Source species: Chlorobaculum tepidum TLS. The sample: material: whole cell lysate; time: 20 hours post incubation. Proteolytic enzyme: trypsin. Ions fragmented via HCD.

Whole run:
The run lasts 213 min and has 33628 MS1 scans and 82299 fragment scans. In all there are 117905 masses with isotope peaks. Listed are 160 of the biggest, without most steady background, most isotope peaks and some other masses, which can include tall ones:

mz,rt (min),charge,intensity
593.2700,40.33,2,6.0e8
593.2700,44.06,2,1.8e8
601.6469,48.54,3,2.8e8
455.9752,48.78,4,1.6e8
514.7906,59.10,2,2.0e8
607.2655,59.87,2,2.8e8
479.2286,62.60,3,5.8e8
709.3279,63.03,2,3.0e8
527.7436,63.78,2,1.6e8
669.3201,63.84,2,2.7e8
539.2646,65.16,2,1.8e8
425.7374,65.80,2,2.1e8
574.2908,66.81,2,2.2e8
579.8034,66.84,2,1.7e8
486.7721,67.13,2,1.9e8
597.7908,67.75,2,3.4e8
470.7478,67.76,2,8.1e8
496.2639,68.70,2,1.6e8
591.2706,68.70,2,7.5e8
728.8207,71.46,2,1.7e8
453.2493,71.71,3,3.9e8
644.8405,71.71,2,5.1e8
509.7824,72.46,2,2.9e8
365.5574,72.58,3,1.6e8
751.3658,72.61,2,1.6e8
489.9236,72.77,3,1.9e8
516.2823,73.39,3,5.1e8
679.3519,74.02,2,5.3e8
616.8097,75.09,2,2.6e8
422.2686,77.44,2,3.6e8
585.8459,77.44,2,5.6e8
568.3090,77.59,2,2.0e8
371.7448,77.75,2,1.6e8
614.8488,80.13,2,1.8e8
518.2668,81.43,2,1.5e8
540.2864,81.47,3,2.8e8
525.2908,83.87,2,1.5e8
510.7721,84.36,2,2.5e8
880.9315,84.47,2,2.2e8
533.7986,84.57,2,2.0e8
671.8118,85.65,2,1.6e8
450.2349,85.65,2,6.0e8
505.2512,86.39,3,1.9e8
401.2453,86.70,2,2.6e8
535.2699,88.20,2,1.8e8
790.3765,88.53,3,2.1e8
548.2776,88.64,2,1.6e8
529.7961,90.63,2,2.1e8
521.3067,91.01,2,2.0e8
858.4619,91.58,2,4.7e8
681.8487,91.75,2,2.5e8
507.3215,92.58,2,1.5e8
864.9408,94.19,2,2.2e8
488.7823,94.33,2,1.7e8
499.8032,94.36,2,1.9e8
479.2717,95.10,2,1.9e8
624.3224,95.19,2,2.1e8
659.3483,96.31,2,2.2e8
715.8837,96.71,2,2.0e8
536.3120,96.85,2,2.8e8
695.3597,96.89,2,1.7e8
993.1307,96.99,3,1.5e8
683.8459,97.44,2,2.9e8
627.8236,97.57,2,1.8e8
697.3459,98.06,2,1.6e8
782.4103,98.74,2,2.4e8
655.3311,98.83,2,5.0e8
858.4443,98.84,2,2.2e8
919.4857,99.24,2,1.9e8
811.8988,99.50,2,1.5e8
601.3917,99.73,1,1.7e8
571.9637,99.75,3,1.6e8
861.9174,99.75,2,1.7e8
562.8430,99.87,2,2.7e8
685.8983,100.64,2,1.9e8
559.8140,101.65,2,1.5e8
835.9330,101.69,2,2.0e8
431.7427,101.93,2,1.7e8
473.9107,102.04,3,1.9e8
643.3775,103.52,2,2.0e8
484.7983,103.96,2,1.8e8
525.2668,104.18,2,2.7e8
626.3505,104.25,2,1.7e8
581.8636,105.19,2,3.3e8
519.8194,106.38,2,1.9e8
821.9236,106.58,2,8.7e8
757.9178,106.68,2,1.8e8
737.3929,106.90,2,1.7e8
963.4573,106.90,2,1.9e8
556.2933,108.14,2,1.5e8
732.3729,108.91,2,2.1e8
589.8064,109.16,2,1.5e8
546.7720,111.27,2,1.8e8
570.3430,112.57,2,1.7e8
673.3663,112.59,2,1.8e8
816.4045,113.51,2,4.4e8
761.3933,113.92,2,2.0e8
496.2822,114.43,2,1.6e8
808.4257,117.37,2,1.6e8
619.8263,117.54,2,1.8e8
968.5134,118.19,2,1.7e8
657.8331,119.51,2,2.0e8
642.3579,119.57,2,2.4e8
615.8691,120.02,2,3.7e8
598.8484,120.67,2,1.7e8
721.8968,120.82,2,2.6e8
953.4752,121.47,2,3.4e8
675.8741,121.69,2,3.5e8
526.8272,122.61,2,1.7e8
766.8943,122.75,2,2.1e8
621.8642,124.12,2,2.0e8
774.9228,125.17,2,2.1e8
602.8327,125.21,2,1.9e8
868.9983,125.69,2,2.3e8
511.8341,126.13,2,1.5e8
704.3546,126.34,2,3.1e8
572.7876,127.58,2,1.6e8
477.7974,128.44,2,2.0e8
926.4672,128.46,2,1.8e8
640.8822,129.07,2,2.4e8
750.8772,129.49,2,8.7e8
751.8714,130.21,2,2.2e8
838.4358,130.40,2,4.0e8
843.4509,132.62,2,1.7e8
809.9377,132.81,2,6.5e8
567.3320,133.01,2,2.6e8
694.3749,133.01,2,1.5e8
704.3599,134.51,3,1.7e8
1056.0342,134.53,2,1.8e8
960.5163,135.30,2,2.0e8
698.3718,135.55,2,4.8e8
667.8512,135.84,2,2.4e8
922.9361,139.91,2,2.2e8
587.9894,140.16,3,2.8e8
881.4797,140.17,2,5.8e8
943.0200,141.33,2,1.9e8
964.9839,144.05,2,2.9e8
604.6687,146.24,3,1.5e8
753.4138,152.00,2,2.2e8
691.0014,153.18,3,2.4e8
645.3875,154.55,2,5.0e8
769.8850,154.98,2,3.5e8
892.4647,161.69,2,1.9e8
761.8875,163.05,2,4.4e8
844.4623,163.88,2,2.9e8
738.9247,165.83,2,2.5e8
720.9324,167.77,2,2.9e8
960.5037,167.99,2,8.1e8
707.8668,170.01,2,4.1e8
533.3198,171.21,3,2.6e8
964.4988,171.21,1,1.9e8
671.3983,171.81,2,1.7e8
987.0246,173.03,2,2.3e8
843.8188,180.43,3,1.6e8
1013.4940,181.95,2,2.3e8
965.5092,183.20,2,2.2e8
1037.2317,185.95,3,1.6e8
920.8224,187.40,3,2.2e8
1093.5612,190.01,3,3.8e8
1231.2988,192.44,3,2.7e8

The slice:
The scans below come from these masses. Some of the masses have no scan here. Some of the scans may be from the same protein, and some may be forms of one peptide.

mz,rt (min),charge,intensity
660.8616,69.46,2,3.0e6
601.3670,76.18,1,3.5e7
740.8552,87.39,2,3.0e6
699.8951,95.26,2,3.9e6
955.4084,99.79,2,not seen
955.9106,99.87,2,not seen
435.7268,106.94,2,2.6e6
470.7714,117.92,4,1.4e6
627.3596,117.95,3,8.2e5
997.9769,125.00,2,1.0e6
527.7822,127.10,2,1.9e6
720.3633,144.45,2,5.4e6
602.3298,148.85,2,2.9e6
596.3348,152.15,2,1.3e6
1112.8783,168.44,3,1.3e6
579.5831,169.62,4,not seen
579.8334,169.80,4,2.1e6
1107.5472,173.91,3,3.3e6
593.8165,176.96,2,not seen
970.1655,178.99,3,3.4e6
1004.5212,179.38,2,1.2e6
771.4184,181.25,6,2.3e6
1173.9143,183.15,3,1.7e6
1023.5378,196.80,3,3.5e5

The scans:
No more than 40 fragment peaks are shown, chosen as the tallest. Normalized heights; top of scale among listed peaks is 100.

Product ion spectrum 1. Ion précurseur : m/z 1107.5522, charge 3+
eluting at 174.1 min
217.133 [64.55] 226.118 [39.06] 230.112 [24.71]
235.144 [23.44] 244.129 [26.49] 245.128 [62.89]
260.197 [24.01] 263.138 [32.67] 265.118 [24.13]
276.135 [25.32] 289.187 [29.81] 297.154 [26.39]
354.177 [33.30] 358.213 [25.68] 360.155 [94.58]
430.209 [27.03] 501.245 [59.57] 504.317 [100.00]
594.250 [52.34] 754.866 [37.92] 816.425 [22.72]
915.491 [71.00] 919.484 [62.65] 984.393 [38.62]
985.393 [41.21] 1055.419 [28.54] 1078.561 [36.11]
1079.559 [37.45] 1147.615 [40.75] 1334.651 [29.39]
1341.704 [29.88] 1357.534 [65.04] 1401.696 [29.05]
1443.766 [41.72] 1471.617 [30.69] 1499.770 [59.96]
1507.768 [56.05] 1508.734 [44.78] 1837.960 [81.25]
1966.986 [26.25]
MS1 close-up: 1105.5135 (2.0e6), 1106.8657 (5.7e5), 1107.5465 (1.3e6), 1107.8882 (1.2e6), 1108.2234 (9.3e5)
Best match: AATAGFPFDYALQEPQLGTGHAIMQAEPFLK via the M+1 peak - 0.75 or AATAGFPFDYALQ(+0.98)EPQLGTGHAIMQAEPFLK - 0.10
Deamidation and a 13C precursor both add about 1 Da.
Peak identities (best match):
mz,ion
226.118,b3-18
230.112,TAG internal
244.129,b3
260.197,y2
276.135,AGF internal
297.154,b4-18
354.177,b5-18
358.213,PFL internal
360.155,PFD internal
501.245,b6-18
504.317,y4
594.250,PFDYA internal
919.484,y17^2+
1147.615,y10
1341.704,y12
1499.770,y14
1837.960,y17
1966.986,y18

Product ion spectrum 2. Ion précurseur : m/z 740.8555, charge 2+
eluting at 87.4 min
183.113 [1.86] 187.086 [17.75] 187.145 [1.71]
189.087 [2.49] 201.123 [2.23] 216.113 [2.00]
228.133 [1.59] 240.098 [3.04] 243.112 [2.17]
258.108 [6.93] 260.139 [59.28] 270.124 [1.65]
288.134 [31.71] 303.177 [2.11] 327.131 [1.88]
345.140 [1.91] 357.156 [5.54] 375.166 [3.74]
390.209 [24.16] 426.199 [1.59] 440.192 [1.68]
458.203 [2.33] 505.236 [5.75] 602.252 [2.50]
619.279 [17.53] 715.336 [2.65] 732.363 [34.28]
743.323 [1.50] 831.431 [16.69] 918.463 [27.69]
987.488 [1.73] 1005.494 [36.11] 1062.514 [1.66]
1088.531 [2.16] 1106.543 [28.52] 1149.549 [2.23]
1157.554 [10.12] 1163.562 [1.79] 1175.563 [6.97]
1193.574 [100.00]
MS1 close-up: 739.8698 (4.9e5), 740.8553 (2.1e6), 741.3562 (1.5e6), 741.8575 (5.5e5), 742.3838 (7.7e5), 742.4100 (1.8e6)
Best match: TWSTSSVLNDSQR - 0.99
Peak identities:
mz,ion
189.087,ST internal
228.133,LN internal
260.139,a2
270.124,b2-18
288.134,b2
303.177,y2
357.156,b3-18
375.166,b3
390.209,y3
458.203,b4-18
505.236,y4
602.252,y5-17
619.279,y5
715.336,y6-17
732.363,y6
831.431,y7
918.463,y8
987.488,y9-18
1005.494,y9
1088.531,y10-18
1106.543,y10
1175.563,y11-18
1193.574,y11

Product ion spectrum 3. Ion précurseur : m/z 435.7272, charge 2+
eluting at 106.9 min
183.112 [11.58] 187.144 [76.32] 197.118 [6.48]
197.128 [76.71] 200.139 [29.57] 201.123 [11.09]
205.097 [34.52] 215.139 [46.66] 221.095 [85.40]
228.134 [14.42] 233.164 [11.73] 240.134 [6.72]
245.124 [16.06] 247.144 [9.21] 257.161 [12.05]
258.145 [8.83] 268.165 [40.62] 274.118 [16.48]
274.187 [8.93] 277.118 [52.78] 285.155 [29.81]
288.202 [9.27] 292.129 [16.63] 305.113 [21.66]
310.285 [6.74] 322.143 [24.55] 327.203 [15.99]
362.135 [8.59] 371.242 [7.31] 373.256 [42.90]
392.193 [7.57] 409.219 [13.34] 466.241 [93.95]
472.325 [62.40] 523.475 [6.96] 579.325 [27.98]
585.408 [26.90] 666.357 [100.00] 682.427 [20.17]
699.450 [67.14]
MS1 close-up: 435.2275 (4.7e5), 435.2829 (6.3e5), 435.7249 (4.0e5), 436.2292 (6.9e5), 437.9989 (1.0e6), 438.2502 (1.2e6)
Best match: GFSLGFSR - 0.99
Peak identities:
mz,ion
205.097,b2
240.134,SLG-18 internal
245.124,y2-17
258.145,SLG internal
274.118,b3-18
292.129,b3
392.193,y3-17
409.219,y3
466.241,y4
579.325,y5
666.357,y6
Probable second peptide in the scan: GINLVVVR (2+, m/z 435.28): y2 274.187, b3 285.155, y3 373.256, y4 472.325, y5 585.408, y6 699.450

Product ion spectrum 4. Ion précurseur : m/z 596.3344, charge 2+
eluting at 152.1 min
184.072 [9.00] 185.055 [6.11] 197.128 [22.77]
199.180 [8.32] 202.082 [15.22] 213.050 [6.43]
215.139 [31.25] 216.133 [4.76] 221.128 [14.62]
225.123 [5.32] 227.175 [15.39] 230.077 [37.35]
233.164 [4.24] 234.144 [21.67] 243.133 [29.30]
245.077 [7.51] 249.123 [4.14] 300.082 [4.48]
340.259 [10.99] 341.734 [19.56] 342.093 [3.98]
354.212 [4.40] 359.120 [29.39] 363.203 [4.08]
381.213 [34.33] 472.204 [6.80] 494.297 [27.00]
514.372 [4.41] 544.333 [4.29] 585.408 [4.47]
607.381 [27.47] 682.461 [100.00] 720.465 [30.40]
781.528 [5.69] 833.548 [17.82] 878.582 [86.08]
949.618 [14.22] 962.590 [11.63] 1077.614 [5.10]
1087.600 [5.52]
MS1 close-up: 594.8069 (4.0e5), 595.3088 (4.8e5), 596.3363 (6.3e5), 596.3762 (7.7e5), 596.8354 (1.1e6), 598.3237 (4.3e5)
Best match: NDELLIIFSK - 0.99
Peak identities:
mz,ion
199.180,LL-28 internal
202.082,a2
213.050,b2-17
216.133,y2-18
227.175,LL internal
230.077,b2
234.144,y2
245.077,DE internal
340.259,LLI internal
342.093,b3-17
359.120,b3
363.203,y3-18
381.213,y3
472.204,b4
494.297,y4
607.381,y5
720.465,y6
833.548,y7
962.590,y8
1077.614,y9
Probable second peptide in the scan: ELAPVPALLIR (2+, m/z 596.38): b2 243.133, y4 514.372, y5 585.408, y6 682.461, y7 781.528, y8 878.582, y9 949.618

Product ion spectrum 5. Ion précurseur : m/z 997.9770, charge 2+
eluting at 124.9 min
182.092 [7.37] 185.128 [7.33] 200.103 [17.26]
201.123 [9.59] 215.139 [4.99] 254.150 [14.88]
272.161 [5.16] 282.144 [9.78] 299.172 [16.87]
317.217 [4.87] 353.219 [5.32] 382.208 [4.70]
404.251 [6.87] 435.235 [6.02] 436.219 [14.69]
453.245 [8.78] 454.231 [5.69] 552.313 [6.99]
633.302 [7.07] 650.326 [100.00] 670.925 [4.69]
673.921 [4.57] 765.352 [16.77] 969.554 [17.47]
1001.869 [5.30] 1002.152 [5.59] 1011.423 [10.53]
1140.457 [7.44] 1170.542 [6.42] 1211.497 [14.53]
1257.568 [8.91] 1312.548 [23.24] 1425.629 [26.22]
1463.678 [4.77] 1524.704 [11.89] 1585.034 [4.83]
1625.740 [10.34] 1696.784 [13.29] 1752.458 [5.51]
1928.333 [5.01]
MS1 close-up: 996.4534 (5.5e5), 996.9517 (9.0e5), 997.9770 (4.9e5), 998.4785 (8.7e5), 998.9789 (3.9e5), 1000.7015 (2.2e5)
Best match: QAVATVLTAEMDDPTGYGR - 0.99
Peak identities:
mz,ion
182.092,b2-18
200.103,b2
201.123,TV internal
215.139,LT internal
254.150,VAT-18 internal
272.161,VAT internal
282.144,b3-17
299.172,b3
453.245,b5-18
454.231,b5-17
552.313,b6-18
633.302,y6-17
650.326,y6
765.352,y7
1011.423,y9
1140.457,y10
1211.497,y11
1312.548,y12
1425.629,y13
1524.704,y14
1625.740,y15
1696.784,y16

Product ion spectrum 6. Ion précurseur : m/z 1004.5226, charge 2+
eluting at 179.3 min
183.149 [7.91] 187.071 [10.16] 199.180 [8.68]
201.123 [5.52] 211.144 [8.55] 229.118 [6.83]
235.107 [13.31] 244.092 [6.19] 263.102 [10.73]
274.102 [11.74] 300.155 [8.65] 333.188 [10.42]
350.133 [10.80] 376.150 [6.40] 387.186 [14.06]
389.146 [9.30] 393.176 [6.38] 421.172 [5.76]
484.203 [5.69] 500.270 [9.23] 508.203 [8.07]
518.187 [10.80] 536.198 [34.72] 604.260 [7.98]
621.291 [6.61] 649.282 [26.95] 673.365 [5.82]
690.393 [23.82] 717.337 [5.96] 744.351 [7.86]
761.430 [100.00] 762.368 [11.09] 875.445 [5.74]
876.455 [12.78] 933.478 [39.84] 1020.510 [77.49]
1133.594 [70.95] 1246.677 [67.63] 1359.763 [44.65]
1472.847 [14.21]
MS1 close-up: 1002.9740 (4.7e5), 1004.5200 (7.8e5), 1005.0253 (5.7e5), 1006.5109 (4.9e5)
Best match: DFSGEIIILSGDAPLFTGR - 0.99
Peak identities:
mz,ion
183.149,PL-28 internal
187.071,GE internal
201.123,LS internal
211.144,PL internal
235.107,a2
244.092,GDA internal
263.102,b2
274.102,SGE internal
300.155,GEI internal
333.188,y3
350.133,b3
387.186,SGEI internal
389.146,b4-18
421.172,FSGE internal
508.203,a5
518.187,b5-18
536.198,b5
621.291,a6
649.282,b6
673.365,y6-17
690.393,y6
744.351,b7-18
761.430,y7
762.368,b7
875.445,b8
876.455,y8
933.478,y9
1020.510,y10
1133.594,y11
1246.677,y12
1359.763,y13
1472.847,y14

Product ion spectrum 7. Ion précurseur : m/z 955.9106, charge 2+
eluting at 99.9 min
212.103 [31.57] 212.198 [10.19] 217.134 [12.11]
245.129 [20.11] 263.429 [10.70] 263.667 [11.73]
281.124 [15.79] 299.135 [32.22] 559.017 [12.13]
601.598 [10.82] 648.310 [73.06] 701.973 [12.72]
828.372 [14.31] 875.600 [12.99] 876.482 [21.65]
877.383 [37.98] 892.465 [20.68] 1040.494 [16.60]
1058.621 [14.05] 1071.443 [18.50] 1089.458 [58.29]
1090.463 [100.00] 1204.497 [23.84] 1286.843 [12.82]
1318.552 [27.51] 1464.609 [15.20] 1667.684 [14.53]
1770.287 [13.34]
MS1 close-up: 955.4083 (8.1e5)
Best match: FPNSFNNPDNDGTWER via the M+1 peak - 0.90
Peak identities:
mz,ion
217.134,a2
245.129,b2
281.124,PNS-18 internal
299.135,PNS internal
648.310,y5
877.383,y7
1071.443,y9-18
1089.458,y9
1090.463,y9 iso1
1464.609,y12

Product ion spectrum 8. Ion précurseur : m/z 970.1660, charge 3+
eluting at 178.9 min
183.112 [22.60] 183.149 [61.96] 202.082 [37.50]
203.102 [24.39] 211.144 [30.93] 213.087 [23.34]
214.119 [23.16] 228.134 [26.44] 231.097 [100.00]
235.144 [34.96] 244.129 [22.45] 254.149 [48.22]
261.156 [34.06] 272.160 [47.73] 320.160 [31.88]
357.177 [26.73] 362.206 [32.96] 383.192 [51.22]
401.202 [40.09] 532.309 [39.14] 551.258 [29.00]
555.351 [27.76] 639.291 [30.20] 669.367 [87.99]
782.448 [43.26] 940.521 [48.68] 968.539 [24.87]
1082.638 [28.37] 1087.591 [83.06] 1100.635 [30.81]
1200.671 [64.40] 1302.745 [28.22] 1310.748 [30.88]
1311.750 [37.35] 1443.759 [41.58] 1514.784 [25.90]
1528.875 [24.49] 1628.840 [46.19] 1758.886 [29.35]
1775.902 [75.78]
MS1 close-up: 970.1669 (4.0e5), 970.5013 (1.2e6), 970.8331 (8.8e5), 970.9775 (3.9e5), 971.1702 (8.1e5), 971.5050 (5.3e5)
Best match: AVTEINSGVYVFNANELFSALHGITNK - 0.99
Peak identities:
mz,ion
202.082,NS internal
203.102,TE-28 internal
213.087,TE-18 internal
228.134,IN internal
231.097,TE internal
244.129,y2-17
254.149,b3-18
261.156,y2
272.160,b3
320.160,GVY internal
357.177,EIN internal
362.206,y3
383.192,b4-18
401.202,b4
532.309,y5
669.367,y6
782.448,y7
940.521,y9
1087.591,y10
1200.671,y11
1443.759,y13
1514.784,y14
1628.840,y15
1758.886,y16-17
1775.902,y16

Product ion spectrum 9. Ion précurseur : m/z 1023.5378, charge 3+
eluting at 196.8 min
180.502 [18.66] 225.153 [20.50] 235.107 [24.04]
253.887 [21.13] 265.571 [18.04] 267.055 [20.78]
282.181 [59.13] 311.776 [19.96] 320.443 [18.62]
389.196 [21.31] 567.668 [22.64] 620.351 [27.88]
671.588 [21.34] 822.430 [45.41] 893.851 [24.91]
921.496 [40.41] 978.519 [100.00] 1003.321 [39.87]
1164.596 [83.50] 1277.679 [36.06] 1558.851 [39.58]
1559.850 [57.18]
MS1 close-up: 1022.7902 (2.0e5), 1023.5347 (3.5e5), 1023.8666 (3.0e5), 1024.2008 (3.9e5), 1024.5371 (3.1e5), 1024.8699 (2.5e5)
Best match: SFWDWSIFLGSAIPALLWGVAMANFIR - 0.90
Peak identities:
mz,ion
235.107,b2
282.181,AIP internal
620.351,y5
822.430,y7
921.496,y8
978.519,y9
1164.596,y10
1277.679,y11
1558.851,y14
1559.850,y14 iso1

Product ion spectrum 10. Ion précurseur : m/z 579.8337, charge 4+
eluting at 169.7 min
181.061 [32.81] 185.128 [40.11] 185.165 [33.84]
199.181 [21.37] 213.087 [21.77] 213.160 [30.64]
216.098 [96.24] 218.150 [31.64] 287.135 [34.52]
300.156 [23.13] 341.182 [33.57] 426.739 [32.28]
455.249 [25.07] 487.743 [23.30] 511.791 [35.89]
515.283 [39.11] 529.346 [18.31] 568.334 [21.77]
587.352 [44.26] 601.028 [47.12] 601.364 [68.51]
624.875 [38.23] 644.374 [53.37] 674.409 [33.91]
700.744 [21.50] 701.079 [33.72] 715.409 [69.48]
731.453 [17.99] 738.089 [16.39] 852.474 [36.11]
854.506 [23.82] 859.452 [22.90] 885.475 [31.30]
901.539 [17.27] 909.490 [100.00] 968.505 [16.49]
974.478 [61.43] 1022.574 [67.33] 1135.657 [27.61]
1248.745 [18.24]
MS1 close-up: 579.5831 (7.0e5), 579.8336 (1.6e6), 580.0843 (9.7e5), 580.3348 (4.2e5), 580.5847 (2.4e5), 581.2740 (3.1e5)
Best match: SQALDPDKIVLIIGHQAELVR via the M+1 peak - 0.99
Peak identities:
mz,ion
185.128,AL internal
185.165,IV-28 internal
213.087,DP internal
213.160,IV internal
216.098,b2
287.135,b3
300.156,ALD internal
341.182,PDK internal
426.739,y7^2+
455.249,y8^2+
511.791,y9^2+
568.334,y10^2+
587.352,y5
601.028,y16^3+
601.364,y16^3+ iso1
624.875,y11^2+
674.409,y12^2+
700.744,y19^3+
701.079,y19^3+ iso1
715.409,y6
852.474,y7
909.490,y8
968.505,b9
1022.574,y9
1135.657,y10
1248.745,y11

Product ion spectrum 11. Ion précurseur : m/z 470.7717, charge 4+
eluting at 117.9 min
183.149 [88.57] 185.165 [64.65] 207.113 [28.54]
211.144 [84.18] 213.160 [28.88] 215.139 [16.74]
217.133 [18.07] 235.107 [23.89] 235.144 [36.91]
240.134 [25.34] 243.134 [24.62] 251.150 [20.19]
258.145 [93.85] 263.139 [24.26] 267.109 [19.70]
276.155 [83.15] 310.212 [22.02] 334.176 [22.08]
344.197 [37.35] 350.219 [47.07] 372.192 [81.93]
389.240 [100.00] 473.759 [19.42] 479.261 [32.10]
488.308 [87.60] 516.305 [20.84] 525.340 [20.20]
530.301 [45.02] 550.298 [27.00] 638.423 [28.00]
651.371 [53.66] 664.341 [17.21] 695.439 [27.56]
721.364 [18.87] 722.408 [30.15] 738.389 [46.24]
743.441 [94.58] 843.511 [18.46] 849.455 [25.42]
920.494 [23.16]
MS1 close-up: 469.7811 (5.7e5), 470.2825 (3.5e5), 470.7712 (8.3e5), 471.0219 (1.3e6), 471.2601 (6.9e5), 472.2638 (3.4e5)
Best match: VLHEANGKPLVAYVIEK - 0.99
Peak identities:
mz,ion
183.149,PL-28 internal
185.165,a2
207.113,AY-28 internal
211.144,PL internal
213.160,b2
215.139,IE-28 internal
235.107,AY internal
235.144,YV-28 internal
240.134,b4^2+
243.134,IE internal
251.150,LH internal
258.145,y2-18
263.139,YV internal
267.109,HE internal
276.155,y2
310.212,PLV internal
334.176,VAY internal
350.219,b3
389.240,y3
473.759,b9^2+
479.261,b4
488.308,y4
516.305,y9^2+
530.301,b10^2+
550.298,b5
651.371,y5
664.341,b6
721.364,b7
722.408,y6
849.455,b8

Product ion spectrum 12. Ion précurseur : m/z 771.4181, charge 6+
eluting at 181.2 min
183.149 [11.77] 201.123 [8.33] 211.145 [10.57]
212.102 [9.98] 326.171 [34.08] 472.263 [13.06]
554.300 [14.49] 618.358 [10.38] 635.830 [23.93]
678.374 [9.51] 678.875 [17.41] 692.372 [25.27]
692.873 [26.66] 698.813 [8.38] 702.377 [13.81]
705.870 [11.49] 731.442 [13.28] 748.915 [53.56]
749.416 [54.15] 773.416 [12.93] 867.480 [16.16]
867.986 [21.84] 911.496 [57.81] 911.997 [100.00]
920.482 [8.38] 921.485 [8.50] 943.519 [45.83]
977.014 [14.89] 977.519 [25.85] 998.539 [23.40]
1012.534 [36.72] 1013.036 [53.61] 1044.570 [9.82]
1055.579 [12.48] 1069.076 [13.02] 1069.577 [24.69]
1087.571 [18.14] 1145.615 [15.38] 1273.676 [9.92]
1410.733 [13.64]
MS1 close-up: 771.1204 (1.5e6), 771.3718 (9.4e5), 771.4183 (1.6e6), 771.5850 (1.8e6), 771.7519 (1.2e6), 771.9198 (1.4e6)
Best match: RRPVPVEGSEYILPIDMAIISIGNGPNPLIHQTTPDIEVSKR via the M+1 peak - 0.90
Peak identities:
mz,ion
183.149,LP-28 internal
201.123,IS internal
211.145,LP internal
212.102,PN internal
326.171,PVE internal
472.263,y8^2+
554.300,b10^2+
618.358,y5
635.830,b11^2+
692.372,b12^2+
692.873,b12^2+ iso1
705.870,y12^2+
731.442,y6
748.915,b13^2+
749.416,b13^2+ iso1
867.480,y15^2+
867.986,y15^2+ iso1
911.496,b16^2+
911.997,b16^2+ iso1
943.519,y8
977.014,b17^2+
977.519,b17^2+ iso1
1012.534,b18^2+
1013.036,b18^2+ iso1
1044.570,y9
1069.076,b19^2+
1069.577,b19^2+ iso1
1145.615,y10
1273.676,y11
1410.733,y12

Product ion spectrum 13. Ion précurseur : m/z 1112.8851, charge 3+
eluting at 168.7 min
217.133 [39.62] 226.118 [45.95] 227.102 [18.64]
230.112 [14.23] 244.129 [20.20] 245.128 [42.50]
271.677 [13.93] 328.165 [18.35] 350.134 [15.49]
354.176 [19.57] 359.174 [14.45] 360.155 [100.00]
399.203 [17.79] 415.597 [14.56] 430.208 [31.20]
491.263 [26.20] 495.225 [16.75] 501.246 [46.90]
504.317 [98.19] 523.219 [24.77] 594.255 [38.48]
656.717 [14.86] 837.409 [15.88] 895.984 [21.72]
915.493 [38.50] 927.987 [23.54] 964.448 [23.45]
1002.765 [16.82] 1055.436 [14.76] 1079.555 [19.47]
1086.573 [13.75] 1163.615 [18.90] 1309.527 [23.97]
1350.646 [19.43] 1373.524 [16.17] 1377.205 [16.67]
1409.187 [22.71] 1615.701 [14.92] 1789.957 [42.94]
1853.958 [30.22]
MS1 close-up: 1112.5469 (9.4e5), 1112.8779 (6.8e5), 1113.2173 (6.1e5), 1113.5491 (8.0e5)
Best match: AATAGFPFDYALQEPQLGTGHAIM(+15.99)QAEPFLK via the M+1 peak - 0.60
Peak identities:
mz,ion
226.118,b3-18
230.112,TAG internal
244.129,b3
350.134,DYA internal
354.176,b5-18
360.155,PFD internal
501.246,b6-18
504.317,y4
523.219,PFDY internal
594.255,PFDYA internal
915.493,y8-64
1163.615,y10
1377.205,y25-64^2+
1409.187,y25^2+
1789.957,y17-64
1853.958,y17

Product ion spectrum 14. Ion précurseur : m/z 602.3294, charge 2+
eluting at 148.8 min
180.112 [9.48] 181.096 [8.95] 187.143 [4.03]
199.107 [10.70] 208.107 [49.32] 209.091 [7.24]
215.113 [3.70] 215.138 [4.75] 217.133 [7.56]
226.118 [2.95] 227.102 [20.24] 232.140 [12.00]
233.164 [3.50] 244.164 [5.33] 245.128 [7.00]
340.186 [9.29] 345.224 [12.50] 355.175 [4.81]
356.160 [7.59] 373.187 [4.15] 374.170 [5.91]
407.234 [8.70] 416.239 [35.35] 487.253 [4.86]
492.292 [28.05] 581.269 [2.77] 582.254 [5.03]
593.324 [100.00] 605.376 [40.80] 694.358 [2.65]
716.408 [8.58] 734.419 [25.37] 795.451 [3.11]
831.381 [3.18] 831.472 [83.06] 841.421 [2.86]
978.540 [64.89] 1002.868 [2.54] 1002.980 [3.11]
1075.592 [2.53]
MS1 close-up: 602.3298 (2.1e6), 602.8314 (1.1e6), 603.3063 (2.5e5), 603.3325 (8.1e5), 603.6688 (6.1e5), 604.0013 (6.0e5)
Best match: QPFPELFLGR - 0.99
Peak identities:
mz,ion
199.107,PE-28 internal
208.107,b2-18
209.091,b2-17
215.113,y2-17
217.133,PF-28 internal
226.118,b2
227.102,PE internal
232.140,y2
245.128,PF internal
340.186,PEL internal
345.224,y3
355.175,b3-18
356.160,b3-17
373.187,b3
374.170,FPE internal
407.234,y7-18^2+
416.239,y7^2+
487.253,FPEL internal
492.292,y4
581.269,b5-18
582.254,b5-17
593.324,prec-18^2+
605.376,y5
694.358,b6-18
716.408,y6-18
734.419,y6
831.472,y7
841.421,b7-18
978.540,y8
1075.592,y9

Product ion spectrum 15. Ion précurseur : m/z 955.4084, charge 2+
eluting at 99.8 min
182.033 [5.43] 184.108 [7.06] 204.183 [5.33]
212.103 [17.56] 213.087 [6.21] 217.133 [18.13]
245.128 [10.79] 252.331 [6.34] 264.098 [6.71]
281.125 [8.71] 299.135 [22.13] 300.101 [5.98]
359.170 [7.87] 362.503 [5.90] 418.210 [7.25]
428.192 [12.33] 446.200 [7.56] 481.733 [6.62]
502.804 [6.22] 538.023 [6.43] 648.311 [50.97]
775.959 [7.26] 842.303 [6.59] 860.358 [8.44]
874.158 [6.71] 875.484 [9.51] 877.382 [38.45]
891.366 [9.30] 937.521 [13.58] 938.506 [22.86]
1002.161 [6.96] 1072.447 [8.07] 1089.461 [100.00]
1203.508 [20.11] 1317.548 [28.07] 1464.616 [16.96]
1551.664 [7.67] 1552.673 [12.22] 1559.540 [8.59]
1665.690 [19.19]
Best match: FPNSFNNPDNDGTWER - 0.99
Peak identities:
mz,ion
184.108,PN-28 internal
212.103,PN internal
213.087,PD internal
217.133,a2
245.128,b2
281.125,PNS-18 internal
299.135,PNS internal
359.170,b3
418.210,a4
428.192,b4-18
446.200,b4
648.311,y5
860.358,y7-17
877.382,y7
1089.461,y9
1203.508,y10
1317.548,y11
1464.616,y12
1665.690,y14

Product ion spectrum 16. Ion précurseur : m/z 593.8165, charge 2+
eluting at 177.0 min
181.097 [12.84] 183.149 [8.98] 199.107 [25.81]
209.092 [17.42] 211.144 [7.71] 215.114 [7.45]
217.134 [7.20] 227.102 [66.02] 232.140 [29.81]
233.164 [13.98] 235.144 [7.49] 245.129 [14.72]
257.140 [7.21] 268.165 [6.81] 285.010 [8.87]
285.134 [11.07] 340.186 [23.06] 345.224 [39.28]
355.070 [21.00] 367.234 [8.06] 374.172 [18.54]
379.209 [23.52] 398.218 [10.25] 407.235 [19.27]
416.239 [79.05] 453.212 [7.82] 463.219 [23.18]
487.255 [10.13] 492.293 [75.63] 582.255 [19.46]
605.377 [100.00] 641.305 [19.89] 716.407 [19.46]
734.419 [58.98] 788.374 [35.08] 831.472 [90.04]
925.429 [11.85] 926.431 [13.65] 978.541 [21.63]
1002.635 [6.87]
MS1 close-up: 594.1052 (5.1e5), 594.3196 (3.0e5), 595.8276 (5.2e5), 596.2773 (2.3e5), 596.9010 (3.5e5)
Compared with scan 14, the neutral mass is about 17.03 Da lighter. Recurring here: scan 14's y2, y3, y4, y5, y6, y7, y7^2+ and y8. Moved by the same mass: that scan's b2 to 209.092.
Best match: (-17.03)-QPFPELFLGR - 0.99
Peak identities:
mz,ion
181.097,a2
199.107,PE-28 internal
209.092,b2
215.114,y2-17
217.134,PF-28 internal
227.102,PE internal
232.140,y2
245.129,PF internal
340.186,PEL internal
345.224,y3
374.172,FPE internal
407.235,y7-18^2+
416.239,y7^2+
453.212,b4
487.255,FPEL internal
492.293,y4
582.255,b5
605.377,y5
716.407,y6-18
734.419,y6
831.472,y7
978.541,y8

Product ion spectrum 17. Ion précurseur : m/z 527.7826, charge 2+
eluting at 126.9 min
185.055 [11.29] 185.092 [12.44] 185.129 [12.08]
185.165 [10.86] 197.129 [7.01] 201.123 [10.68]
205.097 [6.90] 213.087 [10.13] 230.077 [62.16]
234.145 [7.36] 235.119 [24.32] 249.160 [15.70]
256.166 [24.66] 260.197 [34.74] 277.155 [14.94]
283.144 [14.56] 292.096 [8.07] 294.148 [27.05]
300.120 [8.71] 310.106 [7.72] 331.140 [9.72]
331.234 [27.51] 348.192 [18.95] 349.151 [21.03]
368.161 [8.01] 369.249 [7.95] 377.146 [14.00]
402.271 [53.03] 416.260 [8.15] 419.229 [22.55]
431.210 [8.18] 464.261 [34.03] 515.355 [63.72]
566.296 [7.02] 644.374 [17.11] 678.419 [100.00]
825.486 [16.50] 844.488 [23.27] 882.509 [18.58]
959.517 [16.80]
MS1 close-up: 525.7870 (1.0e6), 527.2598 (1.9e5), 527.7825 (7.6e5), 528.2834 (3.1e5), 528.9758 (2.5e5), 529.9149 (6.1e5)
Best match: DGGFYLAALK - 0.99
Peak identities:
mz,ion
185.129,LA internal
205.097,GF internal
230.077,b3
249.160,YL-28 internal
256.166,LAA internal
260.197,y2
277.155,YL internal
331.234,y3
348.192,YLA internal
349.151,a4
368.161,GFY internal
369.249,LAAL internal
377.146,b4
402.271,y4
419.229,YLAA internal
515.355,y5
678.419,y6
825.486,y7
882.509,y8

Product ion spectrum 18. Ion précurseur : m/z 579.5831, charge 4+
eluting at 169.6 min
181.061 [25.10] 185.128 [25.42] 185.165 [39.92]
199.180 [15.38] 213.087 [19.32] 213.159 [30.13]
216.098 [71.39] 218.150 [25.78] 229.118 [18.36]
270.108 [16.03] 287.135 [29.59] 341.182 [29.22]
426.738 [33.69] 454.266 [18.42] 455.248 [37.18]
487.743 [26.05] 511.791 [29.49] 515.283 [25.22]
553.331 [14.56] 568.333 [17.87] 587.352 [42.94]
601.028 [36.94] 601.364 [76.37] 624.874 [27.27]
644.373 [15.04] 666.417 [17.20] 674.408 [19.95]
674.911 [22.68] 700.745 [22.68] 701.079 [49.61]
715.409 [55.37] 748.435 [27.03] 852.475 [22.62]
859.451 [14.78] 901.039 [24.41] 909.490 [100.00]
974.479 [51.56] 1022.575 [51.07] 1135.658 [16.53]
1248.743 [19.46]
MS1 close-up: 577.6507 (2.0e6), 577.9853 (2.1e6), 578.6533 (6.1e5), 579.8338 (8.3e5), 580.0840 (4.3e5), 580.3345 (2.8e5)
Best match: SQALDPDKIVLIIGHQAELVR - 0.99
Peak identities:
mz,ion
185.128,AL internal
185.165,IV-28 internal
213.087,DP internal
213.159,IV internal
216.098,b2
229.118,LD internal
270.108,b3-17
287.135,b3
341.182,PDK internal
426.738,y7^2+
454.266,PDKI internal
455.248,y8^2+
511.791,y9^2+
553.331,PDKIV internal
568.333,y10^2+
587.352,y5
601.028,y16^3+
601.364,y16^3+ iso1
624.874,y11^2+
666.417,PDKIVL internal
674.408,y12^2+
674.911,y12^2+ iso1
700.745,y19^3+
701.079,y19^3+ iso1
715.409,y6
852.475,y7
901.039,y16^2+
909.490,y8
1022.575,y9
1135.658,y10
1248.743,y11

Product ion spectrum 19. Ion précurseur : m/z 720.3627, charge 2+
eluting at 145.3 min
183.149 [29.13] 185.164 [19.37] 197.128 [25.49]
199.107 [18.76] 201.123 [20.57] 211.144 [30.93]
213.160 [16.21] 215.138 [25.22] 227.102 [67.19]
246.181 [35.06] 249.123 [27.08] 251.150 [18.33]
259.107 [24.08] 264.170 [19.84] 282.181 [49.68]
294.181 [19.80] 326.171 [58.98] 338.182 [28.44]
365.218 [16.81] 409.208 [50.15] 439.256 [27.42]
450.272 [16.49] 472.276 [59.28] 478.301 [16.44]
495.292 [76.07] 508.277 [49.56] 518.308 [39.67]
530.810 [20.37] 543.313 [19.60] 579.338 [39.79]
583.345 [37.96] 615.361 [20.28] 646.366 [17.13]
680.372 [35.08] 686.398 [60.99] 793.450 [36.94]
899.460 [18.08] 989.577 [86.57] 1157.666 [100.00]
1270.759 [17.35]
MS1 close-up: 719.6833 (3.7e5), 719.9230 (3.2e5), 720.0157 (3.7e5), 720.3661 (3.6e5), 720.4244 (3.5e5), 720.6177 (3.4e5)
Best match: no peptide assigned

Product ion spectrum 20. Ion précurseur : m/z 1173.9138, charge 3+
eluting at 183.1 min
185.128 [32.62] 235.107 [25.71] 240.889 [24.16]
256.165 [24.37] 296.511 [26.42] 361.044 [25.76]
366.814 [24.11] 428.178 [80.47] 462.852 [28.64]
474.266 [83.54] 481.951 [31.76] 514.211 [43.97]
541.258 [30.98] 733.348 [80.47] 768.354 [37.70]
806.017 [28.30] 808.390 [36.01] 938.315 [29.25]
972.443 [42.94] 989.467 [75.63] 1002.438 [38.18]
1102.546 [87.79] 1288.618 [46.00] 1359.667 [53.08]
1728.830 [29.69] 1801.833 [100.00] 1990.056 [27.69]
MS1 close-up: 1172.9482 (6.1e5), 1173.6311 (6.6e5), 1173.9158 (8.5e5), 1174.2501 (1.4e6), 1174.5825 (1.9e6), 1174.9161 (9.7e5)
Best match: AIAYSDFIPNTDLLLAPDTEAWLQQGSDLGER - 0.90
Peak identities:
mz,ion
185.128,b2
235.107,AY internal
256.165,b3
428.178,PNTD internal
474.266,y4
514.211,PDTEA internal
541.258,PNTDL internal
733.348,y7
768.354,b7
972.443,y9-17
989.467,y9
1102.546,y10
1288.618,y11
1359.667,y12
1801.833,y16

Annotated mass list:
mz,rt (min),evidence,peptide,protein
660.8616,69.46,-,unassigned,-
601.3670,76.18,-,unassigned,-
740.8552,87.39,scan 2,TWSTSSVLNDSQR,Glycosyltransferase (Q8KCK0)
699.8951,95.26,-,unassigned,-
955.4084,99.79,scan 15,FPNSFNNPDNDGTWER,DUF4276 family protein (Q8KDY4)
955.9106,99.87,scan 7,FPNSFNNPDNDGTWER via the M+1 peak,DUF4276 family protein (Q8KDY4)
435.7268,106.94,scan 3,GFSLGFSR,Glycosyltransferase (Q8KCK0)
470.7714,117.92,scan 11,VLHEANGKPLVAYVIEK,"UDP-N-acetylglucosamine pyrophosphorylase, putative (Q8KFS1)"
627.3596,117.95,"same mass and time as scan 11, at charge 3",VLHEANGKPLVAYVIEK,"UDP-N-acetylglucosamine pyrophosphorylase, putative (Q8KFS1)"
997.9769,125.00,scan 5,QAVATVLTAEMDDPTGYGR,"UDP-N-acetylglucosamine pyrophosphorylase, putative (Q8KFS1)"
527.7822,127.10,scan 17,DGGFYLAALK,Glycosyltransferase (Q8KCK0)
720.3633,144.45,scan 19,unassigned,-
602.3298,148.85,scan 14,QPFPELFLGR,Glycosyltransferase (Q8KCK0)
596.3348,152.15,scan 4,NDELLIIFSK,Glycosyltransferase (Q8KCK0)
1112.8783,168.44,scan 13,AATAGFPFDYALQEPQLGTGHAIM(+15.99)QAEPFLK via the M+1 peak (uncertain),"UDP-N-acetylglucosamine pyrophosphorylase, putative (Q8KFS1), if the peptide is right"
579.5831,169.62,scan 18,SQALDPDKIVLIIGHQAELVR,"UDP-N-acetylglucosamine pyrophosphorylase, putative (Q8KFS1)"
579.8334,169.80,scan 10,SQALDPDKIVLIIGHQAELVR via the M+1 peak,"UDP-N-acetylglucosamine pyrophosphorylase, putative (Q8KFS1)"
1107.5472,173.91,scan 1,AATAGFPFDYALQEPQLGTGHAIMQAEPFLK via the M+1 peak (uncertain),"UDP-N-acetylglucosamine pyrophosphorylase, putative (Q8KFS1)"
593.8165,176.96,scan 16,(-17.03)-QPFPELFLGR,Glycosyltransferase (Q8KCK0)
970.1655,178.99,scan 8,AVTEINSGVYVFNANELFSALHGITNK,"UDP-N-acetylglucosamine pyrophosphorylase, putative (Q8KFS1)"
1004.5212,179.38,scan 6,DFSGEIIILSGDAPLFTGR,"UDP-N-acetylglucosamine pyrophosphorylase, putative (Q8KFS1)"
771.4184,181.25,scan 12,RRPVPVEGSEYILPIDMAIISIGNGPNPLIHQTTPDIEVSKR via the M+1 peak,-
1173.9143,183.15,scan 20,AIAYSDFIPNTDLLLAPDTEAWLQQGSDLGER,Glycosyltransferase (Q8KCK0)
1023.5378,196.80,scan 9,SFWDWSIFLGSAIPALLWGVAMANFIR,cydB

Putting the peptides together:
- Scans 1, 5, 6, 8, 10, 11 and 18: 6 peptides of UDP-N-acetylglucosamine pyrophosphorylase, putative (CT0251, Q8KFS1). These scans cover residues 23-110, 123-141 and 166-192 of its 247 residues. Scan 13 may belong here too.
- Scans 2, 3, 4, 14, 16, 17 and 20: 6 peptides of Glycosyltransferase (CT1415, Q8KCK0). These scans cover residues 5-14, 57-88, 96-103 and 138-170 of its 202 residues.